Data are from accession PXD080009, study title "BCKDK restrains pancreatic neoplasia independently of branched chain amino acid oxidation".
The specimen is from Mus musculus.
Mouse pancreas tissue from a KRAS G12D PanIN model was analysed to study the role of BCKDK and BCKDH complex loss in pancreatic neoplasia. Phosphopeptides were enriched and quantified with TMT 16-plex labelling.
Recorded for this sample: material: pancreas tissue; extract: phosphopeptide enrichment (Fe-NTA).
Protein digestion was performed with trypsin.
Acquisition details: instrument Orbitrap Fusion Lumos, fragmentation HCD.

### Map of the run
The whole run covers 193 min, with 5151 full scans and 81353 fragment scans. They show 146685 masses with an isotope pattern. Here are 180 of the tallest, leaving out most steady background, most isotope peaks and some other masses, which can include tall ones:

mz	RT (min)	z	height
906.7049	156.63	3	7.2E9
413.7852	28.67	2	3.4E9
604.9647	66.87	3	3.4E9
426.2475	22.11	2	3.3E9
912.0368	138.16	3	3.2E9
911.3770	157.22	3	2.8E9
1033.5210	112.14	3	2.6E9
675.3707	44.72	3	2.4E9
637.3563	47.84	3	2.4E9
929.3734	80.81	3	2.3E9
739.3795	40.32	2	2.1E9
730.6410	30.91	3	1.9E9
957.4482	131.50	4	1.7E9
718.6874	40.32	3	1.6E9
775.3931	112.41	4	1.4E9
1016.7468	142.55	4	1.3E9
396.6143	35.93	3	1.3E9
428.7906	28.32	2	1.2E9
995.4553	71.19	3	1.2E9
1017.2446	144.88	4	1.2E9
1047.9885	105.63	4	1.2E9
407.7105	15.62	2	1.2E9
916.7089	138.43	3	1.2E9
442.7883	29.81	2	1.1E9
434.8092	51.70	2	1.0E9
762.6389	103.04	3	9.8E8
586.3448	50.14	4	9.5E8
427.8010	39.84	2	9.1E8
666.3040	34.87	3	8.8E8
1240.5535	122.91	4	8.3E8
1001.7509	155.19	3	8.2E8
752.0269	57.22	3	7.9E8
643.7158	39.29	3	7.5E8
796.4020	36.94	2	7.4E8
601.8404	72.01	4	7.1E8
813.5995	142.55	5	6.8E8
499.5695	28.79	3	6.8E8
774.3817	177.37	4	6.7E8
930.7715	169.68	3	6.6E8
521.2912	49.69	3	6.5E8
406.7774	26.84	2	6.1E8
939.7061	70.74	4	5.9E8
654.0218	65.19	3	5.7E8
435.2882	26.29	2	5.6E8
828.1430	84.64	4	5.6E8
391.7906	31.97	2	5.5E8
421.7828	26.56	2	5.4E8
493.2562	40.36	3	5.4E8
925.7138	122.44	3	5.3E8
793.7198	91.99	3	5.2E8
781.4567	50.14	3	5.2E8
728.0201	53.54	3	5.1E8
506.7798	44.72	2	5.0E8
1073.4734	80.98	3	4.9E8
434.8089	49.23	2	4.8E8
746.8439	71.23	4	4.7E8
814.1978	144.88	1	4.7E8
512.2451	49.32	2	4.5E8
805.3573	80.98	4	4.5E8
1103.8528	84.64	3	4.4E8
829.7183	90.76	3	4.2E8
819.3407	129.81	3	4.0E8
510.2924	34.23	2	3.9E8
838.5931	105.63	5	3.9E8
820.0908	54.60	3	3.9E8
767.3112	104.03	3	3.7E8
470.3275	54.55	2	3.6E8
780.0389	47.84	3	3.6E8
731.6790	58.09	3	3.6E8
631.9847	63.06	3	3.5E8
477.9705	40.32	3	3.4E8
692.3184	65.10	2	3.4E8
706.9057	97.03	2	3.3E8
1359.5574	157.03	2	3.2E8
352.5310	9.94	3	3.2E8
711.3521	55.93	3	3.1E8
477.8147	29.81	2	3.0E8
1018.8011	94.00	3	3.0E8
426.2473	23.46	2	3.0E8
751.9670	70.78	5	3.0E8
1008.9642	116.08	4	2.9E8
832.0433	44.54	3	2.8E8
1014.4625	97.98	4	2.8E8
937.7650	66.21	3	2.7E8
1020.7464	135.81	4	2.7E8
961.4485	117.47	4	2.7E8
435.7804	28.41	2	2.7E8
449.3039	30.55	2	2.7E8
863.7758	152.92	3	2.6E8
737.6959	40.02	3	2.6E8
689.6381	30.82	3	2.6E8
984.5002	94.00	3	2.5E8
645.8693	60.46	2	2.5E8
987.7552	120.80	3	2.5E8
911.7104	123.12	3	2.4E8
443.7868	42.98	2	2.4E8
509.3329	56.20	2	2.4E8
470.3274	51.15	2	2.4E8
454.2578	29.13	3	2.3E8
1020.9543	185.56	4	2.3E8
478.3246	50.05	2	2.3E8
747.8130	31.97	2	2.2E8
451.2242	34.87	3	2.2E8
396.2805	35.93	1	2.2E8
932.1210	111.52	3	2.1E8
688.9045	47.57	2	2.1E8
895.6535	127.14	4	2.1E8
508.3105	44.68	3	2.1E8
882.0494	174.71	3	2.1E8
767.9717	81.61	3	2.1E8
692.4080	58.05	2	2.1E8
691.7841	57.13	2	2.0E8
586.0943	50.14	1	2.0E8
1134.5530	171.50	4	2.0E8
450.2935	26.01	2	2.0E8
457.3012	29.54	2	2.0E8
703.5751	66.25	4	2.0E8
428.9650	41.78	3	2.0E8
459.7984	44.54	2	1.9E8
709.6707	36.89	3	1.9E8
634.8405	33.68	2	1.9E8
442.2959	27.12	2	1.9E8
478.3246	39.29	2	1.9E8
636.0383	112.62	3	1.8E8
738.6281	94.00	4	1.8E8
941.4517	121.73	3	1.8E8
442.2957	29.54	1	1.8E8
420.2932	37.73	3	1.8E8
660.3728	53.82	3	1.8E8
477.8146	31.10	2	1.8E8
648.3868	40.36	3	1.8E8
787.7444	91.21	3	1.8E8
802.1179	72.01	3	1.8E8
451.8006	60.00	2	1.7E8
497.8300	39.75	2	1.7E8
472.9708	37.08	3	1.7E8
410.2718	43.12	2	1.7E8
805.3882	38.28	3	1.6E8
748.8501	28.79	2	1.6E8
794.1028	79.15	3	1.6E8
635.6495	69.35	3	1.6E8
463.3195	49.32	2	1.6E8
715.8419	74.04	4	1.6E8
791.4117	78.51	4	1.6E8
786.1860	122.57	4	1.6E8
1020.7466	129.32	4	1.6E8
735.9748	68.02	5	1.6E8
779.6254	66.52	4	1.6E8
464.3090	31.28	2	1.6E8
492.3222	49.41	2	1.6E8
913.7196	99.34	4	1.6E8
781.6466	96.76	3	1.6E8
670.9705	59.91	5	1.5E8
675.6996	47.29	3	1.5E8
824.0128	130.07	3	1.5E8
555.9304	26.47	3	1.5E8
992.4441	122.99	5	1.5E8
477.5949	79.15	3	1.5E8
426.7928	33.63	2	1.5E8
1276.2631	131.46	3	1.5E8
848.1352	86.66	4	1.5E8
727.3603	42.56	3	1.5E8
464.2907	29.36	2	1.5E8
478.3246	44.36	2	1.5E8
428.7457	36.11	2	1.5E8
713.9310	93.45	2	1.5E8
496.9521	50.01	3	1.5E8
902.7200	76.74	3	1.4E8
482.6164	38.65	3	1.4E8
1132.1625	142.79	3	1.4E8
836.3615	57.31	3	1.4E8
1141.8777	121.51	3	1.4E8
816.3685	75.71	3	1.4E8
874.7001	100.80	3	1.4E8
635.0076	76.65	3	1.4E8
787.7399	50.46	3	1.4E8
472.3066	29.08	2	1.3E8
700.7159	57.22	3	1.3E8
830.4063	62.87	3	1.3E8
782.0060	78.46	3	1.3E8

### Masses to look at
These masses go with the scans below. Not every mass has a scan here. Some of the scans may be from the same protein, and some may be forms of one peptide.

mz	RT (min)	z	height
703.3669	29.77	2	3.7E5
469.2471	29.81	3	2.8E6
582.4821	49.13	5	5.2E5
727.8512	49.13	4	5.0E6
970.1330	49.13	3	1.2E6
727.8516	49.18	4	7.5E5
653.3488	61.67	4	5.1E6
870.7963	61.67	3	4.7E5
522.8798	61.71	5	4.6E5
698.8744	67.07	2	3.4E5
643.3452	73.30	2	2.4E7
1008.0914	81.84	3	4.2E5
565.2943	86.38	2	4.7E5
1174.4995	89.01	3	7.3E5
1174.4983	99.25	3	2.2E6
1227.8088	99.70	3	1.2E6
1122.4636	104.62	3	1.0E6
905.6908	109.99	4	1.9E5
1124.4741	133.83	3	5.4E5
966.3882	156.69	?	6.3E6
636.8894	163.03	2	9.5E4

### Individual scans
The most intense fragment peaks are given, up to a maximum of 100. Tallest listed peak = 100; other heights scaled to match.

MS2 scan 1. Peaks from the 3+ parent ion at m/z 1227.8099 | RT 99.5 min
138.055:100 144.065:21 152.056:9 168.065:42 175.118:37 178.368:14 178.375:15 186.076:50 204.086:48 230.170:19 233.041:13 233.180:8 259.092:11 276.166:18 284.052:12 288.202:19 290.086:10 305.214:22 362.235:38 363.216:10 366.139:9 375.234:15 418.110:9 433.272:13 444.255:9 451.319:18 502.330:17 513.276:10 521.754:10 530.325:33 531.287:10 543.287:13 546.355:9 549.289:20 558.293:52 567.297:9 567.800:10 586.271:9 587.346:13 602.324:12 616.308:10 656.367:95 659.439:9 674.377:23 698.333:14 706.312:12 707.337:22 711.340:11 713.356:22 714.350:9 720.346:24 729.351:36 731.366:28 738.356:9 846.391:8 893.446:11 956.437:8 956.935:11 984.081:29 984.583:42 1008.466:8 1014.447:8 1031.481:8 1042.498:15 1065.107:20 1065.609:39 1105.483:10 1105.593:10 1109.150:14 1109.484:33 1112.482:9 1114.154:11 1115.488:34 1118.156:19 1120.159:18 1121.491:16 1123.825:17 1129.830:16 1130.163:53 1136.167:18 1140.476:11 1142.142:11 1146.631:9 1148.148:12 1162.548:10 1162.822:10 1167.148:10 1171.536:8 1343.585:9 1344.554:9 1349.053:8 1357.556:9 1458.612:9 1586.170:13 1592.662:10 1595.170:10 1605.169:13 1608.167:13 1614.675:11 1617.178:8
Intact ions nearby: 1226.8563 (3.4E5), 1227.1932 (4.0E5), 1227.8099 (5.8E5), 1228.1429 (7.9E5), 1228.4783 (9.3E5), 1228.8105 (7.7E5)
Assignments: y(1) at 175.118 | y(2) at 276.166 | y(3) at 375.234 | b(1) at 362.235 | b(3) at 530.325 | b(4) at 587.346 | b(8) at 1140.476 | y(4)-98 at 444.255 | y(5)-98 at 531.287 | y(6)-98 at 602.324 | y(7)-98 at 731.366 | y(8)-98 at 846.391 | y(10)-98(2+) at 558.293 | b(5)-98 at 656.367 | b(8)-98 at 1042.498 | b(9)-98 at 1171.536 | b(11)-98 at 1343.585 | b(12)-98 at 1458.612 | a(3) at 502.330 | cleaved tag at 305.214
Call: [TMTpro]-GPAGS[Phospho]PC[Carbamidomethyl]EEGDDVEEDGTS[Phospho]DLRDEASS[Phospho]VTR
ID confidence: 60%
Lower-ranked matches: [TMTpro]-GPAGS[Phospho]PC[Carbamidomethyl]EEGDDVEEDGT[Phospho]SDLRDEASS[Phospho]VTR - 30%
Localization is not certain.
Source protein: Zinc finger CCCH domain-containing protein 18 (Zc3h18, Q0P678)

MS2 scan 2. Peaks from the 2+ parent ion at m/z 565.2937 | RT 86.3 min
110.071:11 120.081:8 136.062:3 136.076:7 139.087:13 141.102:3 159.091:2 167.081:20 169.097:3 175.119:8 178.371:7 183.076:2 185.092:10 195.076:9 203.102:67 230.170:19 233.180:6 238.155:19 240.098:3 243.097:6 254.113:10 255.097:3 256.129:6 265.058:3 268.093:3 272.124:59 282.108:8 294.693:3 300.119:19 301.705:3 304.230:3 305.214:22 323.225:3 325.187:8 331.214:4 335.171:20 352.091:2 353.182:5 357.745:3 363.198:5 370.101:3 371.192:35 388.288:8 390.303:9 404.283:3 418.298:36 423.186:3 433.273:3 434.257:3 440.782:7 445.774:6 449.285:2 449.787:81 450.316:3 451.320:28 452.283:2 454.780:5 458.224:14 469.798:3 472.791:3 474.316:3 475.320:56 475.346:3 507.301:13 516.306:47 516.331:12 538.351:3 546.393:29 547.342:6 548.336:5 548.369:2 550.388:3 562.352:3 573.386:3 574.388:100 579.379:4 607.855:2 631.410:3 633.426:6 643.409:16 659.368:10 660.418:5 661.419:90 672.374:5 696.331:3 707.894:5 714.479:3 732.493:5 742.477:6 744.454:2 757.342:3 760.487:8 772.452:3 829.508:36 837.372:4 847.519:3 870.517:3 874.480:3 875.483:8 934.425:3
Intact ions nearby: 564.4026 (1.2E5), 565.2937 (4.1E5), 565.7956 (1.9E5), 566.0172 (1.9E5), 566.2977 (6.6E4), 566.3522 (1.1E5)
Assignments: y(2) at 203.102 | y(3) at 370.101 | b(1) at 418.298 | b(2) at 475.320 | b(3) at 574.388 | b(4) at 661.419 | b(5) at 760.487 | y(2)-18 at 185.092 | y(3)-98 at 272.124 | y(3)-18 at 352.091 | y(4)-98 at 371.192 | y(5)-98 at 458.224 | b(4)-18 at 643.409 | b(5)-18 at 742.477 | b(6)-98 at 829.508 | a(1) at 390.303 | a(3) at 546.393 | a(4) at 633.426 | a(5) at 732.493 | parent-98(2+) at 516.306 | int(S[Phospho]P) at 265.058 | cleaved tag at 305.214
Call: [TMTpro]-LGVSVS[Phospho]PS
ID confidence: 95%
Lower-ranked matches: nothing close
Source protein: Zinc finger CCCH domain-containing protein 18 (Zc3h18, Q0P678)

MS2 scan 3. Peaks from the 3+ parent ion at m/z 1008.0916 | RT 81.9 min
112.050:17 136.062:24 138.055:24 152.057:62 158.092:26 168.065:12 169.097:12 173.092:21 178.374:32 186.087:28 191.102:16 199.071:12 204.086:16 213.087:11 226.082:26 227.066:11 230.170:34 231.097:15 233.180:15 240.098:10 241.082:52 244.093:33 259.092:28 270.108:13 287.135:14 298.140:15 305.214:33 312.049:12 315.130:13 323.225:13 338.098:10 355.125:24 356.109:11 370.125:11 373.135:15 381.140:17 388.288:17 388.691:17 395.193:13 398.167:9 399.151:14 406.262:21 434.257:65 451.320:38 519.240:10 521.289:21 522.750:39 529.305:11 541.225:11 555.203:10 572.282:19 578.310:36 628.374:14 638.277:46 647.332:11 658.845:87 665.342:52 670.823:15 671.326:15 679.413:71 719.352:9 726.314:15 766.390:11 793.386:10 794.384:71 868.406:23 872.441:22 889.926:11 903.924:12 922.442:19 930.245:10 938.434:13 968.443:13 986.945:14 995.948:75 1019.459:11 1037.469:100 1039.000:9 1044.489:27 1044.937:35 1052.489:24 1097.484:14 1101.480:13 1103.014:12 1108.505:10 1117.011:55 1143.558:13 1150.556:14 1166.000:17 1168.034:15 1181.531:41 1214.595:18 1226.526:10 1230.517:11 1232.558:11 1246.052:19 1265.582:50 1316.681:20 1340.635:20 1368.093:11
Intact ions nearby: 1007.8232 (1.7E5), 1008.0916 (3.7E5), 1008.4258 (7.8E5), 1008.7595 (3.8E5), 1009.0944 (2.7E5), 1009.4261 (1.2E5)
Assignments: y(2) at 191.102 | b(1) at 434.257 | b(2) at 521.289 | b(3) at 578.310 | b(4) at 665.342 | b(5) at 794.384 | b(6) at 922.442 | b(7) at 1037.469 | b(8) at 1150.556 | b(9) at 1265.582 | b(14)(2+) at 868.406 | b(15)(2+) at 903.924 | b(17)(2+) at 1044.937 | b(18)(2+) at 1101.480 | b(19)(2+) at 1166.000 | b(20)(2+) at 1230.517 | y(2)-18 at 173.092 | y(3)-18 at 287.135 | b(4)-18 at 647.332 | b(7)-18 at 1019.459 | b(16)-98(2+) at 938.434 | b(17)-98(2+) at 995.948 | b(18)-98(2+) at 1052.489 | b(19)-98(2+) at 1117.011 | b(20)-98(2+) at 1181.531 | b(21)-98(2+) at 1246.052 | a(1) at 406.262 | a(5) at 766.390 | int(GAG) at 186.087 | int(DGA) at 244.093 | int(ENA) at 315.130 | int(EQD-18) at 355.125 | int(EQD) at 373.135 | cleaved tag at 305.214
Call: [TMTpro]-ESGSEQDLDGAGERAS[Phospho]DLEEEENAT
ID confidence: 99%
Lower-ranked matches: nothing close
Source protein: Zinc finger CCCH domain-containing protein 18 (Zc3h18, Q0P678)

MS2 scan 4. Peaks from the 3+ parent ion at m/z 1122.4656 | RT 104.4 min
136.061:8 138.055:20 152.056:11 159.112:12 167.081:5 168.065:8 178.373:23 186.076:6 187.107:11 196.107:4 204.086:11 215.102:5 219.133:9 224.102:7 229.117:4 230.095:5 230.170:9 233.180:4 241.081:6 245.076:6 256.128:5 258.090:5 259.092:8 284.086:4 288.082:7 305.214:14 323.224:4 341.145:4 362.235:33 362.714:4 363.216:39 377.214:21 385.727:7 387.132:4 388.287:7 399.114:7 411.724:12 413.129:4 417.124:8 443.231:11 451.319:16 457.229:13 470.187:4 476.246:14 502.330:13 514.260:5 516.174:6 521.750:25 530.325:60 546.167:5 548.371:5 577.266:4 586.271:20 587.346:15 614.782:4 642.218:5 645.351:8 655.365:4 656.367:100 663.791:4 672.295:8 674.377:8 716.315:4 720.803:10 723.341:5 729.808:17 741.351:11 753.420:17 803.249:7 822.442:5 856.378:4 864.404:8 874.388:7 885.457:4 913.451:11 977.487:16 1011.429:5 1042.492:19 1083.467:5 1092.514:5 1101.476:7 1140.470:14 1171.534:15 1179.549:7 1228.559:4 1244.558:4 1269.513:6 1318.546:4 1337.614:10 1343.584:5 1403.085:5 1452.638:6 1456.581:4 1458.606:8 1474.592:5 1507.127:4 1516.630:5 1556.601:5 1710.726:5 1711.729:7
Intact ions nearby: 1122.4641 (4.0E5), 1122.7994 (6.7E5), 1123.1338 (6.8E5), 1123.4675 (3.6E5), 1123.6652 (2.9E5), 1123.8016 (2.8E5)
Assignments: y(2) at 219.133 | y(8) at 864.404 | y(9) at 977.487 | y(10) at 1092.514 | y(11) at 1179.549 | y(13) at 1337.614 | y(14) at 1452.638 | y(16) at 1710.726 | b(1) at 362.235 | b(3) at 530.325 | b(4) at 587.346 | b(7) at 1011.429 | b(8) at 1140.470 | b(9) at 1269.513 | b(5)-98 at 656.367 | b(6)-98 at 753.420 | b(7)-98 at 913.451 | b(8)-98 at 1042.492 | b(9)-98 at 1171.534 | b(10)-98 at 1228.559 | b(11)-98 at 1343.584 | b(12)-98 at 1458.606 | a(3) at 502.330 | int(GDD) at 288.082 | int(PC[Carbamidomethyl]E) at 387.132 | int(EGDD) at 417.124 | int(LRDE) at 514.260 | int(PC[Carbamidomethyl]EE) at 516.174 | cleaved tag at 305.214 | y(16) M+1 at 1711.729
Call: [TMTpro]-GPAGS[Phospho]PC[Carbamidomethyl]EEGDDVEEDGTSDLRDEASSVT
ID confidence: 99%
Lower-ranked matches: nothing close
Source protein: Zinc finger CCCH domain-containing protein 18 (Zc3h18, Q0P678)

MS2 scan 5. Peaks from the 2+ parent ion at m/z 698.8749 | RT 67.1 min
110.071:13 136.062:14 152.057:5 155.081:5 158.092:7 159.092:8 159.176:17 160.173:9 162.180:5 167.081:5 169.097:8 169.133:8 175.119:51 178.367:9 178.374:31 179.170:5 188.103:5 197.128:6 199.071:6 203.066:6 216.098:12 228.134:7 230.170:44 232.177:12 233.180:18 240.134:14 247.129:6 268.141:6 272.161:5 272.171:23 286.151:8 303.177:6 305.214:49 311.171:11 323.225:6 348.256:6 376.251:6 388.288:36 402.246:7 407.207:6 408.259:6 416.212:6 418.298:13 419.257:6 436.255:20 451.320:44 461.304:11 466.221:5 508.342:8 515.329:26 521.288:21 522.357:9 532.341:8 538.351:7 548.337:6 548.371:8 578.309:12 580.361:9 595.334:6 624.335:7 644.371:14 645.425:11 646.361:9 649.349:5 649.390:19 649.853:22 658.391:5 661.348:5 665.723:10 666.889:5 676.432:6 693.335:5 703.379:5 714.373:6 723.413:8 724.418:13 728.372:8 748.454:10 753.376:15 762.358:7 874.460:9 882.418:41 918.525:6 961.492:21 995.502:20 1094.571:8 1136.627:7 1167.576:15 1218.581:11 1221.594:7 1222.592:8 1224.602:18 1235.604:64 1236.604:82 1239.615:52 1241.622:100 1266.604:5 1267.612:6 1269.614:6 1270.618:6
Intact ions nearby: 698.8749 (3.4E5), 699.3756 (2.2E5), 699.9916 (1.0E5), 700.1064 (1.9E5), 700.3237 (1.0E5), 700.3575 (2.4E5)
Assignments: y(1) at 175.119 | y(2) at 303.177 | y(3) at 402.246 | y(4) at 515.329 | y(5) at 644.371 | y(7) at 874.460 | y(8) at 961.492 | b(1) at 436.255 | b(3) at 624.335 | b(4) at 753.376 | b(5) at 882.418 | b(6) at 995.502 | b(7) at 1094.571 | y(1)-17 at 158.092 | y(2)-17 at 286.151 | a(1) at 408.259 | cleaved tag at 305.214
Call: [TMTpro]-MSTEEIVQR
ID confidence: 99%
Lower-ranked matches: nothing close
Source protein: 26S proteasome regulatory subunit 6A (Psmc3, O88685)

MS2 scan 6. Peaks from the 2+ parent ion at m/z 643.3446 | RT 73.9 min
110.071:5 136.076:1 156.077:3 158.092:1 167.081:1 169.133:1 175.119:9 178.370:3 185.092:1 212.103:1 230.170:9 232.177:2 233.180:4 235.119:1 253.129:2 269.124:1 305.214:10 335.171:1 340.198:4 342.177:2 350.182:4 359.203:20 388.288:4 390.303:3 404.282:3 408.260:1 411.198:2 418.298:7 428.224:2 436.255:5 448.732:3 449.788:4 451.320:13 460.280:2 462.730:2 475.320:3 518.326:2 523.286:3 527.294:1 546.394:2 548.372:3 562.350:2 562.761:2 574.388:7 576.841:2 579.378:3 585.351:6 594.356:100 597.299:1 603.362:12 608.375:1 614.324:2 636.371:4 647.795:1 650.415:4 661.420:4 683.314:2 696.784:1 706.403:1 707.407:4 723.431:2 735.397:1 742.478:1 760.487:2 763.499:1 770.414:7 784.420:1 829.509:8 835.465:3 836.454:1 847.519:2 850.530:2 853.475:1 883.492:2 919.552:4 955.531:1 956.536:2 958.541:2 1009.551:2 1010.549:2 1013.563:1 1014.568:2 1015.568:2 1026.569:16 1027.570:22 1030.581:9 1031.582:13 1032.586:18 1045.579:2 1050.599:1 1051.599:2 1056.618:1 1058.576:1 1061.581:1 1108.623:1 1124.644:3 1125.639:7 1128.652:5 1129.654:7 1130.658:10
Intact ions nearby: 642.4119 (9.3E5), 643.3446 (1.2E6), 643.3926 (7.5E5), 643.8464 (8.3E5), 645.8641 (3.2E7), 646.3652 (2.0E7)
Relative to scan 2, this peptide measures about 156.10 Da heavier. Shared peaks include scan 2's b(1), b(2), b(3), b(4) and b(5). Shifted by that mass: that scan's y(2) to 359.203 (y(3) here).
Assignments: y(1) at 175.119 | y(3) at 359.203 | b(1) at 418.298 | b(2) at 475.320 | b(3) at 574.388 | b(4) at 661.420 | b(5) at 760.487 | y(1)-17 at 158.092 | y(3)-17 at 342.177 | y(4)-98 at 428.224 | y(5)-98 at 527.294 | y(6)-98 at 614.324 | y(8)-98 at 770.414 | b(5)-18 at 742.478 | b(6)-98 at 829.509 | a(1) at 390.303 | a(3) at 546.394 | parent-98(2+) at 594.356 | cleaved tag at 305.214
Call: [TMTpro]-LGVSVS[Phospho]PSR
ID confidence: 99%
Lower-ranked matches: nothing close
Source protein: Zinc finger CCCH domain-containing protein 18 (Zc3h18, Q0P678)

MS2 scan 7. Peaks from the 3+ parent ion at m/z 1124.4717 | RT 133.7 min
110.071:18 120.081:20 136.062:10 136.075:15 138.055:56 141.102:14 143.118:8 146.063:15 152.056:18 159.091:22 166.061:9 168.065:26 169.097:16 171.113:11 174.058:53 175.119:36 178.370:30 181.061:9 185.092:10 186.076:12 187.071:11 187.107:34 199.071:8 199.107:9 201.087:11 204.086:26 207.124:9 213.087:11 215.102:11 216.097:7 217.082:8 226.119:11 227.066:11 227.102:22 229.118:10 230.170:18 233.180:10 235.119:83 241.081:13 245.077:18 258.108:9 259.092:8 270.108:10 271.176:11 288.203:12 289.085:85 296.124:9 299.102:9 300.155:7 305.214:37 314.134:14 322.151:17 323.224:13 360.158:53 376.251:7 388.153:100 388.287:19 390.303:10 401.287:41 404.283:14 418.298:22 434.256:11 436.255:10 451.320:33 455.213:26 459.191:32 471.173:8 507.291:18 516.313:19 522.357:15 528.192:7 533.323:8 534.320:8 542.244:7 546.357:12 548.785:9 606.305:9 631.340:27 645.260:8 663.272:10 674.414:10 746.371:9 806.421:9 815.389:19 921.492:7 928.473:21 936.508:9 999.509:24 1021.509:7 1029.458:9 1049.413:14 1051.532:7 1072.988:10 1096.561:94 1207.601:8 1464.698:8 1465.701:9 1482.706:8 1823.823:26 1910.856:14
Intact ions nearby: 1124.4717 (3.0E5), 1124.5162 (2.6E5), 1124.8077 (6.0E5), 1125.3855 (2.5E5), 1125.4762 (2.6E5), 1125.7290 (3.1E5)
Assignments: y(1) at 175.119 | y(2) at 288.203 | y(3) at 401.287 | y(4) at 516.313 | y(5) at 631.340 | y(6) at 746.371 | b(1) at 174.058 | b(2) at 289.085 | b(3) at 388.153 | b(4) at 459.191 | y(2)-17 at 271.176 | y(7)-98 at 815.389 | y(8)-98 at 928.473 | y(9)-98 at 999.509 | y(10)-98 at 1096.561 | y(10)-98(2+) at 548.785 | y(13)-98 at 1482.706 | y(16)-98 at 1823.823 | y(17)-98 at 1910.856 | y(19)-98(2+) at 1072.988 | a(1) at 146.063 | a(3) at 360.158 | int(ESP-18) at 296.124 | int(VAE) at 300.155 | int(ESP) at 314.134 | int(PHS) at 322.151 | int(PELD) at 455.213 | int(PEDE) at 471.173 | int(PHSPED) at 663.272 | imm. H at 110.071
Call: [Acetyl]-MDVAESPELDPHSPEDEEQPALS[Phospho]DDDILR
ID confidence: 99%
Lower-ranked matches: nothing close
Source protein: Zinc finger CCCH domain-containing protein 18 (Zc3h18, Q0P678)

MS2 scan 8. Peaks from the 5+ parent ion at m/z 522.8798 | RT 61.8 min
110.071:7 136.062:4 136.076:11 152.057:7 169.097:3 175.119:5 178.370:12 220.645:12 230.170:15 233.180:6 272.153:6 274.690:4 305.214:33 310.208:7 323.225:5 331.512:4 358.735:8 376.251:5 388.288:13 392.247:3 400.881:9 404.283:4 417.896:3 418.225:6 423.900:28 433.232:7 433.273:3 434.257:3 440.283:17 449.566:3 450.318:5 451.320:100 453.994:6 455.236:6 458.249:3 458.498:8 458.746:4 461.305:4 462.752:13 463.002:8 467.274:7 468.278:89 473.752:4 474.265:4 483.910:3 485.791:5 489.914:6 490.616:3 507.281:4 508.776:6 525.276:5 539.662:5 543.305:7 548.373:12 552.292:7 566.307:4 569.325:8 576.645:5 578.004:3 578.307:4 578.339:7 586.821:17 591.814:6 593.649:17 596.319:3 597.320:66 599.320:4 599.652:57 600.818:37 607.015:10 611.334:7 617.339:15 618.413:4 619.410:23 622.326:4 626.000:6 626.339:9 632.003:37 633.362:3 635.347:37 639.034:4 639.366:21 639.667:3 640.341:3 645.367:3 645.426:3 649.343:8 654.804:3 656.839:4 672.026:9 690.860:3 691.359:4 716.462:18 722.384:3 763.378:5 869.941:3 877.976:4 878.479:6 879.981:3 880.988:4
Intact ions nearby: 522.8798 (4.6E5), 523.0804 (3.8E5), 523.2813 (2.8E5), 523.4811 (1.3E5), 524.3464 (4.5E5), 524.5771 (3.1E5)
Assignments: y(1) at 451.320 | y(3) at 619.410 | y(3)(2+) at 310.208 | y(4) at 716.462 | y(4)(2+) at 358.735 | y(12)(3+) at 672.026 | b(1) at 468.278 | b(2) at 597.320 | b(7)(2+) at 722.384 | b(9)(3+) at 576.645 | y(5)-18(2+) at 433.232 | a(1) at 440.283 | a(2) at 569.325 | imm. Y at 136.076 | cleaved tag at 305.214
Call: [TMTpro]-YEPSDK[TMTpro]DRQS[Phospho]PPAK[TMTpro]
ID confidence: 85%
Lower-ranked matches: [TMTpro]-YEPS[Phospho]DK[TMTpro]DRQSPPAK[TMTpro] - 10%
Localization is not certain.
Source protein: Zinc finger CCCH domain-containing protein 18 (Zc3h18, Q0P678)

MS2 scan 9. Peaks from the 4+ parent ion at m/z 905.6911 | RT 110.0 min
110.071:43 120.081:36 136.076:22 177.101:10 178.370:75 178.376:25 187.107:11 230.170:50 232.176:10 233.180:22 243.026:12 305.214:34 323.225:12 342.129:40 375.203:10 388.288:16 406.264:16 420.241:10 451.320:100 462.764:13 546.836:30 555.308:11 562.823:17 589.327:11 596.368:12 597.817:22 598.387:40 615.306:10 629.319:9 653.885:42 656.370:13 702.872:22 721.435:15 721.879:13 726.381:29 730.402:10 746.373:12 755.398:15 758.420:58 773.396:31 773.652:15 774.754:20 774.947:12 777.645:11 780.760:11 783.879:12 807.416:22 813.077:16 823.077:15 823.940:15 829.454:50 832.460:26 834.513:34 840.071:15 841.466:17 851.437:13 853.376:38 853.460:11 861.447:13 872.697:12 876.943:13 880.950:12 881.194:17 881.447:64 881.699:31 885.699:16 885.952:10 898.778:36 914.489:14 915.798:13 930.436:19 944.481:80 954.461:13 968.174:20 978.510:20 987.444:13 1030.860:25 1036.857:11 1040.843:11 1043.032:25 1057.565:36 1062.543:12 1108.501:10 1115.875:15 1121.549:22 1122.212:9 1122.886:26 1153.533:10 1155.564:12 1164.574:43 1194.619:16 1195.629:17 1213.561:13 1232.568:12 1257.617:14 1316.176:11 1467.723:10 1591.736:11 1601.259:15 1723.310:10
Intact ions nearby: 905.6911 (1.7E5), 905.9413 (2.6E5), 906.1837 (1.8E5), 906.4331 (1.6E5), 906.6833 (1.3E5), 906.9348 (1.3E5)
Assignments: y(1) at 451.320 | y(2) at 598.387 | y(3) at 758.420 | y(4) at 829.454 | y(5) at 944.481 | y(6) at 1057.565 | y(7) at 1194.619 | y(7)(2+) at 597.817 | y(10)(2+) at 783.879 | y(13)(2+) at 987.444 | y(15)(2+) at 1108.501 | b(1) at 406.264 | b(7)(2+) at 702.872 | b(9)(2+) at 823.940 | b(10)(2+) at 881.447 | b(15)(2+) at 1213.561 | b(5)-98(2+) at 546.836 | b(6)-98(2+) at 596.368 | b(7)-98(2+) at 653.885 | b(9)-98(2+) at 774.947 | b(10)-98(2+) at 832.460 | b(11)-17(2+) at 954.461 | b(12)-98(2+) at 978.510 | b(13)-98(2+) at 1043.032 | b(15)-98(2+) at 1164.574 | parent-98(4+) at 881.194 | imm. H at 110.071 | imm. F at 120.081 | imm. Y at 136.076 | cleaved tag at 305.214 | y(7) M+1 at 1195.629
Call: [TMTpro]-TAK[TMTpro]NS[Phospho]VDLEDYEEQDHLDAC[Carbamidomethyl]FK[TMTpro]
ID confidence: 85%
Lower-ranked matches: [TMTpro]-T[Phospho]AK[TMTpro]NSVDLEDYEEQDHLDAC[Carbamidomethyl]FK[TMTpro] - 10%
Localization is not certain.
Source protein: Lysine-specific demethylase PHF2 (Phf2, Q9WTU0)

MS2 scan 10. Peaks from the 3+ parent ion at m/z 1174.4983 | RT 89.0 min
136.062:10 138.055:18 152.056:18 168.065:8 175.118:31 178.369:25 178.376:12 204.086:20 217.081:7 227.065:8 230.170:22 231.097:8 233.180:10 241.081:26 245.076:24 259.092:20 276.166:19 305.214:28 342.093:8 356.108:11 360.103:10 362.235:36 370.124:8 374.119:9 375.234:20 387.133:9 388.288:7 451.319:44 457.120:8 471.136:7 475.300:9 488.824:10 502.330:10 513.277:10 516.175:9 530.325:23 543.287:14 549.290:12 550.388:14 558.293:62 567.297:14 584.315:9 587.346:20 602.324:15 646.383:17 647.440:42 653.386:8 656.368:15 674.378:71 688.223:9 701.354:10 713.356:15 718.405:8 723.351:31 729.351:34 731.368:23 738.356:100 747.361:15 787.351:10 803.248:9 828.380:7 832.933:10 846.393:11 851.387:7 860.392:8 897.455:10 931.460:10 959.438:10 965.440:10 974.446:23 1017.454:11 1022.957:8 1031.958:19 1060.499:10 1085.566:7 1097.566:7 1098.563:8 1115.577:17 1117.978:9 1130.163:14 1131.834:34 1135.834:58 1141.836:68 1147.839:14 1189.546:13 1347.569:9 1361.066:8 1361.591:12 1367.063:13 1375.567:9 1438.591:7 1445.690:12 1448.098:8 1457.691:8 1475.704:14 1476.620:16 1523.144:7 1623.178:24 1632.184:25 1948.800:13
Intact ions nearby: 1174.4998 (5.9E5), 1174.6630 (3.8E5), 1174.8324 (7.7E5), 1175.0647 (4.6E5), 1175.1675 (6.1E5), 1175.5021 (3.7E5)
Relative to scan 4, the neutral mass is about 156.10 Da heavier. Recurring here: scan 4's b(1), b(3) and b(4). Moved by the same mass: scan 4's y(2) to 375.234 (y(3) here).
Assignments: y(1) at 175.118 | y(2) at 276.166 | y(3) at 375.234 | y(14)(2+) at 787.351 | b(1) at 362.235 | b(3) at 530.325 | b(4) at 587.346 | b(5) at 674.378 | b(7) at 931.460 | b(8) at 1060.499 | b(9) at 1189.546 | b(11) at 1361.591 | b(12) at 1476.620 | b(16) at 1948.800 | y(6)-98 at 602.324 | y(7)-98 at 731.368 | y(8)-98 at 846.393 | y(10)-98 at 1115.577 | y(10)-98(2+) at 558.293 | y(14)-98 at 1475.704 | y(14)-98(2+) at 738.356 | y(16)-98(2+) at 860.392 | y(18)-98(2+) at 974.446 | y(19)-98(2+) at 1031.958 | y(21)-98(2+) at 1117.978 | y(25)-98(2+) at 1375.567 | b(5)-18 at 656.368 | b(25)-17(2+) at 1438.591 | a(3) at 502.330 | a(5) at 646.383 | parent-98(3+) at 1141.836 | int(ED-28) at 217.081 | int(ED-18) at 227.065 | int(EE-28) at 231.097 | int(EE-18) at 241.081 | int(ED) at 245.076 | int(EE) at 259.092 | int(EED-18) at 356.108 | int(EED) at 374.119 | int(PC[Carbamidomethyl]E) at 387.133 | int(PC[Carbamidomethyl]EE) at 516.175 | int(PC[Carbamidomethyl]EEGD) at 688.223 | cleaved tag at 305.214
Call: [TMTpro]-GPAGSPC[Carbamidomethyl]EEGDDVEEDGTSDLRDEASS[Phospho]VTR
ID confidence: 70%
Lower-ranked matches: [TMTpro]-GPAGSPC[Carbamidomethyl]EEGDDVEEDGTSDLRDEAS[Phospho]SVTR - 25%
Localization is not certain.
Source protein: Zinc finger CCCH domain-containing protein 18 (Zc3h18, Q0P678)

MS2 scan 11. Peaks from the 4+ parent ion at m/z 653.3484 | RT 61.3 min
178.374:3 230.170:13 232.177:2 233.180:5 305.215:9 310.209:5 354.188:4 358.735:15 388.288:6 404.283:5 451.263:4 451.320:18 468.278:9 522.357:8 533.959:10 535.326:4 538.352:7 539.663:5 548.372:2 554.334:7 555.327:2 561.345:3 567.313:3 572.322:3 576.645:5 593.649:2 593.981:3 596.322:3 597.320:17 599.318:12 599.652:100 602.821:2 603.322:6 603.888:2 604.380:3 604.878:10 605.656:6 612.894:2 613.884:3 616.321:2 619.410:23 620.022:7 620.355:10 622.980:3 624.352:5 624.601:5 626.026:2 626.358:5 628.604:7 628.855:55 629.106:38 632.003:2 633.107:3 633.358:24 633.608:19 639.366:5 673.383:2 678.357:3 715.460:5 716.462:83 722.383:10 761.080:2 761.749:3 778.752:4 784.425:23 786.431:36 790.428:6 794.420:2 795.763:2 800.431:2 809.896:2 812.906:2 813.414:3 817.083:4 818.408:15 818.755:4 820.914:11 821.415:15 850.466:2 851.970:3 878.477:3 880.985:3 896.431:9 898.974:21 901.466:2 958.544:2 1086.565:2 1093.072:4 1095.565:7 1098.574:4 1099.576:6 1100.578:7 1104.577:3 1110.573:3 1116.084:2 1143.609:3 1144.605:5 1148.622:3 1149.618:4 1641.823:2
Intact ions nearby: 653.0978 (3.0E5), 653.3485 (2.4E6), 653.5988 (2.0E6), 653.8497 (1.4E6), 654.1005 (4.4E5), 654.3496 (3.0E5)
The same neutral mass as scan 8, in a different charge state. Shared peaks include scan 8's b(2), b(7)(2+), b(9)(3+), y(1), y(3), y(3)(2+), y(4) and y(4)(2+).
Assignments: y(1) at 451.320 | y(2) at 522.357 | y(3) at 619.410 | y(3)(2+) at 310.209 | y(4) at 716.462 | y(4)(2+) at 358.735 | y(9)(3+) at 572.322 | b(1) at 468.278 | b(2) at 597.320 | b(5) at 896.431 | b(7)(2+) at 722.383 | b(8)(2+) at 800.431 | b(8)(3+) at 533.959 | b(9)(3+) at 576.645 | y(7)-18 at 1149.618 | y(7)-98(2+) at 535.326 | y(12)-98(2+) at 958.544 | b(10)-98(2+) at 898.974 | parent-98(4+) at 628.855 | cleaved tag at 305.215 | parent-98(4+) M+1 at 629.106
Call: [TMTpro]-YEPSDK[TMTpro]DRQS[Phospho]PPAK[TMTpro]
ID confidence: 99%
Lower-ranked matches: nothing close
Source protein: Zinc finger CCCH domain-containing protein 18 (Zc3h18, Q0P678)

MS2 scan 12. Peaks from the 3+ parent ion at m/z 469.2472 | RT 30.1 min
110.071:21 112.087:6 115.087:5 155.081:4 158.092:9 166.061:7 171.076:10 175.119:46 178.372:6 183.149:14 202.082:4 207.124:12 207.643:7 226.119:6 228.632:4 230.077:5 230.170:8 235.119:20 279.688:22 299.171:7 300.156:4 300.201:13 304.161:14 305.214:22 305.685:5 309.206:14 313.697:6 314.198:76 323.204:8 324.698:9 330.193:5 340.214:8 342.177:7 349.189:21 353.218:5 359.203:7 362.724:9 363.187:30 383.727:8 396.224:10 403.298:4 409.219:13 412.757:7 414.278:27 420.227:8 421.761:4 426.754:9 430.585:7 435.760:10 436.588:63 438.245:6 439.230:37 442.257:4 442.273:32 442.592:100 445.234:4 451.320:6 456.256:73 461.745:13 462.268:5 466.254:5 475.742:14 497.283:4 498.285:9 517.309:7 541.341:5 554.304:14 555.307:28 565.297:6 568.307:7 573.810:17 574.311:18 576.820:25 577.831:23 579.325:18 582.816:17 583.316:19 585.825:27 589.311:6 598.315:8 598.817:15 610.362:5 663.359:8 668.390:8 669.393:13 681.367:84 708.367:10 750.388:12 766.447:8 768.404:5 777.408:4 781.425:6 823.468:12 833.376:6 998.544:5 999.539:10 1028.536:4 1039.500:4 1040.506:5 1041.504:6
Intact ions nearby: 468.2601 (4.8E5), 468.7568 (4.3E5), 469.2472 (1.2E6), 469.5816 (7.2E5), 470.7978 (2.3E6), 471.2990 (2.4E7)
Assignments: y(1) at 175.119 | y(3) at 359.203 | y(4) at 456.256 | y(4)(2+) at 228.632 | y(6) at 681.367 | b(2)(2+) at 279.688 | b(3)(2+) at 363.187 | b(5)(2+) at 475.742 | y(1)-17 at 158.092 | y(3)-17 at 342.177 | y(4)-18 at 438.245 | y(4)-17 at 439.230 | y(6)-18 at 663.359 | y(7)-98 at 750.388 | b(2)-17 at 541.341 | b(3)-98(2+) at 314.198 | b(4)-98(2+) at 362.724 | b(5)-98(2+) at 426.754 | parent-98(3+) at 436.588 | int(PQPP) at 420.227 | imm. R-17 at 112.087 | cleaved tag at 305.214
Call: [TMTpro]-PRS[Phospho]PQPPSR
ID confidence: 99%
Lower-ranked matches: nothing close
Source protein: Zinc finger CCCH domain-containing protein 18 (Zc3h18, Q0P678)

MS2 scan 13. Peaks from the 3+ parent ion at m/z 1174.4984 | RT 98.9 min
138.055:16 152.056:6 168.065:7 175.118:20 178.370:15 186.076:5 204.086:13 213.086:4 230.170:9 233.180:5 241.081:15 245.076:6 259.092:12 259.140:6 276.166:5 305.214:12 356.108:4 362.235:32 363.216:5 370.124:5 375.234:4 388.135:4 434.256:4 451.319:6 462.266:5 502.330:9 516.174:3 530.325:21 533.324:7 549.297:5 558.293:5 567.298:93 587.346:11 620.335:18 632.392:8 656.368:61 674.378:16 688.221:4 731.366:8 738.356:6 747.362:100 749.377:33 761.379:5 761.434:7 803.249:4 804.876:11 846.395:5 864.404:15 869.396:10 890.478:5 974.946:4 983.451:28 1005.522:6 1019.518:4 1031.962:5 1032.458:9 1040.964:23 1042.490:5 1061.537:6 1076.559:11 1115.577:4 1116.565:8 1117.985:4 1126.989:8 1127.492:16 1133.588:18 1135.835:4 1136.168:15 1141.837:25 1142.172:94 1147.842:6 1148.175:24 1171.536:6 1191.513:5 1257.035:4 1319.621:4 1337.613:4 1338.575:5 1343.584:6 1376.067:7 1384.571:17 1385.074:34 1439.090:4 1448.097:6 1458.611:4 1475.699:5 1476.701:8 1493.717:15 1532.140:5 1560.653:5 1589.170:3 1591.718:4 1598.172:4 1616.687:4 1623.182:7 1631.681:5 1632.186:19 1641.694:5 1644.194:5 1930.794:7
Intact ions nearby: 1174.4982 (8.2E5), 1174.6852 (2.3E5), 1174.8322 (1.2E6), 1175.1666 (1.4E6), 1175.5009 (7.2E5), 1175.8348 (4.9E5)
Against scan 4, the neutral mass is about 156.10 Da heavier. Shared peaks include scan 4's b(1), b(3) and b(4). Shifted by that mass: that scan's y(2) to 375.234 (y(3) here), y(9) to 1133.588 (y(10) here), y(13) to 1493.717 (y(14) here).
Assignments: y(1) at 175.118 | y(2) at 276.166 | y(3) at 375.234 | y(4) at 462.266 | y(5) at 549.297 | y(6) at 620.335 | y(7) at 749.377 | y(8) at 864.404 | y(10) at 1133.588 | y(10)(2+) at 567.298 | y(14) at 1493.717 | y(14)(2+) at 747.362 | y(15)(2+) at 804.876 | y(16)(2+) at 869.396 | y(18)(2+) at 983.451 | y(19)(2+) at 1040.964 | y(21)(2+) at 1126.989 | y(22)(2+) at 1191.513 | y(25)(2+) at 1384.571 | b(1) at 362.235 | b(3) at 530.325 | b(4) at 587.346 | y(2)-17 at 259.140 | y(7)-18 at 731.366 | y(8)-18 at 846.395 | y(10)-18 at 1115.577 | y(10)-17 at 1116.565 | y(10)-18(2+) at 558.293 | y(14)-18 at 1475.699 | y(14)-17 at 1476.701 | y(14)-18(2+) at 738.356 | y(15)-17 at 1591.718 | y(18)-17(2+) at 974.946 | y(19)-18(2+) at 1031.962 | y(19)-17(2+) at 1032.458 | y(21)-18(2+) at 1117.985 | y(25)-17(2+) at 1376.067 | b(5)-98 at 656.368 | b(8)-98 at 1042.490 | b(9)-98 at 1171.536 | b(11)-98 at 1343.584 | b(12)-98 at 1458.611 | b(16)-98 at 1930.794 | a(3) at 502.330 | parent-98(3+) at 1141.837 | int(EE-18) at 241.081 | int(ED) at 245.076 | int(EE) at 259.092 | int(PC[Carbamidomethyl]EE) at 516.174 | int(PC[Carbamidomethyl]EEGD) at 688.221 | cleaved tag at 305.214 | y(21)(2+) M+1 at 1127.492 | parent-98(3+) M+1 at 1142.172 | y(25)(2+) M+1 at 1385.074
Call: [TMTpro]-GPAGS[Phospho]PC[Carbamidomethyl]EEGDDVEEDGTSDLRDEASSVTR
ID confidence: 99%
Lower-ranked matches: nothing close
Source protein: Zinc finger CCCH domain-containing protein 18 (Zc3h18, Q0P678)

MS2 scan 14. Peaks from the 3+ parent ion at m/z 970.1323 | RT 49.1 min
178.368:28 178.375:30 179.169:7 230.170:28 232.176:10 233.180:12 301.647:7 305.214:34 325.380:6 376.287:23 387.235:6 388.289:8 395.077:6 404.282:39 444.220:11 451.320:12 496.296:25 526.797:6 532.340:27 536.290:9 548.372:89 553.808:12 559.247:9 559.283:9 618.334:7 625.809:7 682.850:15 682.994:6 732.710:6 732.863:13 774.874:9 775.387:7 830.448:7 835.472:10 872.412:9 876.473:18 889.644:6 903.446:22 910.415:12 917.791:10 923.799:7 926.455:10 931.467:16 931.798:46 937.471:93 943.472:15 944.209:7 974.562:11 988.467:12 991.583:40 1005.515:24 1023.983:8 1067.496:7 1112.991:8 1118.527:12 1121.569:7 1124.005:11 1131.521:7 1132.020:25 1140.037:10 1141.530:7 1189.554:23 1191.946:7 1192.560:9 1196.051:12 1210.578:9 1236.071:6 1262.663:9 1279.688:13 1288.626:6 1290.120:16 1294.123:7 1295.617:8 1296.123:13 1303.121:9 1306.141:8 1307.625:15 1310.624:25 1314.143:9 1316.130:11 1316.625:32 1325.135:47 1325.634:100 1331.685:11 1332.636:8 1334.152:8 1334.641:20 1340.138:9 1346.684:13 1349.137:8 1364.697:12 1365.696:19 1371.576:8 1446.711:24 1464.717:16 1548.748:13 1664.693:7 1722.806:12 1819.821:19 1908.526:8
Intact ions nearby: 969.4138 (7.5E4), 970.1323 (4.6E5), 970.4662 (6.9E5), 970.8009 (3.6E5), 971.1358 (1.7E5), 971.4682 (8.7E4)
Assignments: y(1) at 451.320 | y(2) at 548.372 | y(6) at 991.583 | y(6)(2+) at 496.296 | y(7)(2+) at 553.808 | y(8)(2+) at 618.334 | y(9) at 1364.697 | y(9)(2+) at 682.850 | b(1) at 404.282 | b(2) at 532.340 | b(5) at 876.473 | b(6) at 1005.515 | b(8) at 1262.663 | y(6)-17 at 974.562 | y(9)-18 at 1346.684 | y(11)-98 at 1548.748 | y(11)-98(2+) at 774.874 | y(13)-98(2+) at 903.446 | y(17)-98(2+) at 1140.037 | b(9)-98 at 1331.685 | b(10)-98 at 1446.711 | b(13)-98 at 1819.821 | b(13)-98(2+) at 910.415 | b(14)-98(2+) at 988.467 | b(15)-98(2+) at 1023.983 | b(16)-98(2+) at 1067.496 | b(17)-98(2+) at 1132.020 | a(1) at 376.287 | parent-98(3+) at 937.471 | int(RASE) at 444.220 | cleaved tag at 305.214 | y(9) M+1 at 1365.696
Call: [TMTpro]-VQSQEETRS[Phospho]DEEDRASEPK[TMTpro]
ID confidence: 98%
Lower-ranked matches: nothing close
Source protein: Zinc finger CCCH domain-containing protein 18 (Zc3h18, Q0P678)

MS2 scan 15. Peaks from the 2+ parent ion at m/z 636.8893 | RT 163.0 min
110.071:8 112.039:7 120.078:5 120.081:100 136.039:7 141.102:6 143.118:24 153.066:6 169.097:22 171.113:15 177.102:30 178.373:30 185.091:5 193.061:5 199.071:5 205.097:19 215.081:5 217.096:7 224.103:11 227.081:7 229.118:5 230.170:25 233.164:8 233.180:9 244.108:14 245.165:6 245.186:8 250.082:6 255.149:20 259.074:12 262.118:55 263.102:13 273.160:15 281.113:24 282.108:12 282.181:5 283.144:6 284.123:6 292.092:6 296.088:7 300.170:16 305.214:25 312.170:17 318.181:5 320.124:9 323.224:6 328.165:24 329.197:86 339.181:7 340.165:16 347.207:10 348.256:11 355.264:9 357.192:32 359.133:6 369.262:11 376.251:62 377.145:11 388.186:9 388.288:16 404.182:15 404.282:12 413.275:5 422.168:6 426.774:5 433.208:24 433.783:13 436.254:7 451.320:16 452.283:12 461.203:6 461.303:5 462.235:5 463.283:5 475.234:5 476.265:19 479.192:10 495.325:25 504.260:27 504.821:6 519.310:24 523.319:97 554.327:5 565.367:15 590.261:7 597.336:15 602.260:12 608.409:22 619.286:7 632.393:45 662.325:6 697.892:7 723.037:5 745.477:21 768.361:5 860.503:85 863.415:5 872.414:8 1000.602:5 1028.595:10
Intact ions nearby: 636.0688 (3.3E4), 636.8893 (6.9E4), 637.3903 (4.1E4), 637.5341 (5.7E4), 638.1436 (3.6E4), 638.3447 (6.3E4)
Assignments: y(2) at 245.186 | y(4) at 413.275 | b(1) at 404.282 | b(2) at 519.310 | b(3) at 632.393 | b(4) at 745.477 | b(5) at 860.503 | b(7) at 1028.595 | a(7) at 1000.602 | cleaved tag at 305.214
Call: [TMTpro]-VDILDPALL
ID confidence: 65%
Lower-ranked matches: nothing close
Source protein: 26S proteasome regulatory subunit 6A (Psmc3, O88685), if the peptide is right

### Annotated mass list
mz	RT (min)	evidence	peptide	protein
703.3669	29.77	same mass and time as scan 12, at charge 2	[TMTpro]-PRS[Phospho]PQPPSR	Zc3h18
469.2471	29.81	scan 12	[TMTpro]-PRS[Phospho]PQPPSR	Zc3h18
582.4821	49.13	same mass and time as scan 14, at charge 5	[TMTpro]-VQSQEETRS[Phospho]DEEDRASEPK[TMTpro]	Zc3h18
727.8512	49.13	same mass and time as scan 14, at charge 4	[TMTpro]-VQSQEETRS[Phospho]DEEDRASEPK[TMTpro]	Zc3h18
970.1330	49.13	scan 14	[TMTpro]-VQSQEETRS[Phospho]DEEDRASEPK[TMTpro]	Zc3h18
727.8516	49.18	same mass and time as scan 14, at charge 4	[TMTpro]-VQSQEETRS[Phospho]DEEDRASEPK[TMTpro]	Zc3h18
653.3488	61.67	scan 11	[TMTpro]-YEPSDK[TMTpro]DRQS[Phospho]PPAK[TMTpro]	Zc3h18
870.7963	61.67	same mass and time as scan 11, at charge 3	[TMTpro]-YEPSDK[TMTpro]DRQS[Phospho]PPAK[TMTpro]	Zc3h18
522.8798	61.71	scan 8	[TMTpro]-YEPSDK[TMTpro]DRQS[Phospho]PPAK[TMTpro] (site uncertain)	Zc3h18
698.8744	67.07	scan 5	[TMTpro]-MSTEEIVQR	Psmc3
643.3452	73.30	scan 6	[TMTpro]-LGVSVS[Phospho]PSR	Zc3h18
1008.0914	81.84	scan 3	[TMTpro]-ESGSEQDLDGAGERAS[Phospho]DLEEEENAT	Zc3h18
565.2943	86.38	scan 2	[TMTpro]-LGVSVS[Phospho]PS	Zc3h18
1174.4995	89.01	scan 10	[TMTpro]-GPAGSPC[Carbamidomethyl]EEGDDVEEDGTSDLRDEASS[Phospho]VTR (site uncertain)	Zc3h18
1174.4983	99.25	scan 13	[TMTpro]-GPAGS[Phospho]PC[Carbamidomethyl]EEGDDVEEDGTSDLRDEASSVTR	Zc3h18
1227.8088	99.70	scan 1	[TMTpro]-GPAGS[Phospho]PC[Carbamidomethyl]EEGDDVEEDGTS[Phospho]DLRDEASS[Phospho]VTR (site uncertain)	Zc3h18
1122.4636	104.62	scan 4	[TMTpro]-GPAGS[Phospho]PC[Carbamidomethyl]EEGDDVEEDGTSDLRDEASSVT	Zc3h18
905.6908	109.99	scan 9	[TMTpro]-TAK[TMTpro]NS[Phospho]VDLEDYEEQDHLDAC[Carbamidomethyl]FK[TMTpro] (site uncertain)	Phf2
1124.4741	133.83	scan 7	[Acetyl]-MDVAESPELDPHSPEDEEQPALS[Phospho]DDDILR	Zc3h18
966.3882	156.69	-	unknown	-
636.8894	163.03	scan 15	[TMTpro]-VDILDPALL (uncertain)	Psmc3, if the peptide is right

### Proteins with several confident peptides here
- Scans 1, 2, 3, 4, 6, 7, 8, 10, 11, 12, 13 and 14: 9 peptides of Zinc finger CCCH domain-containing protein 18 (Zc3h18, Q0P678). These scans cover residues 1-54, 56-74, 88-117, 481-489, 525-533 and 829-842 of its 948 residues.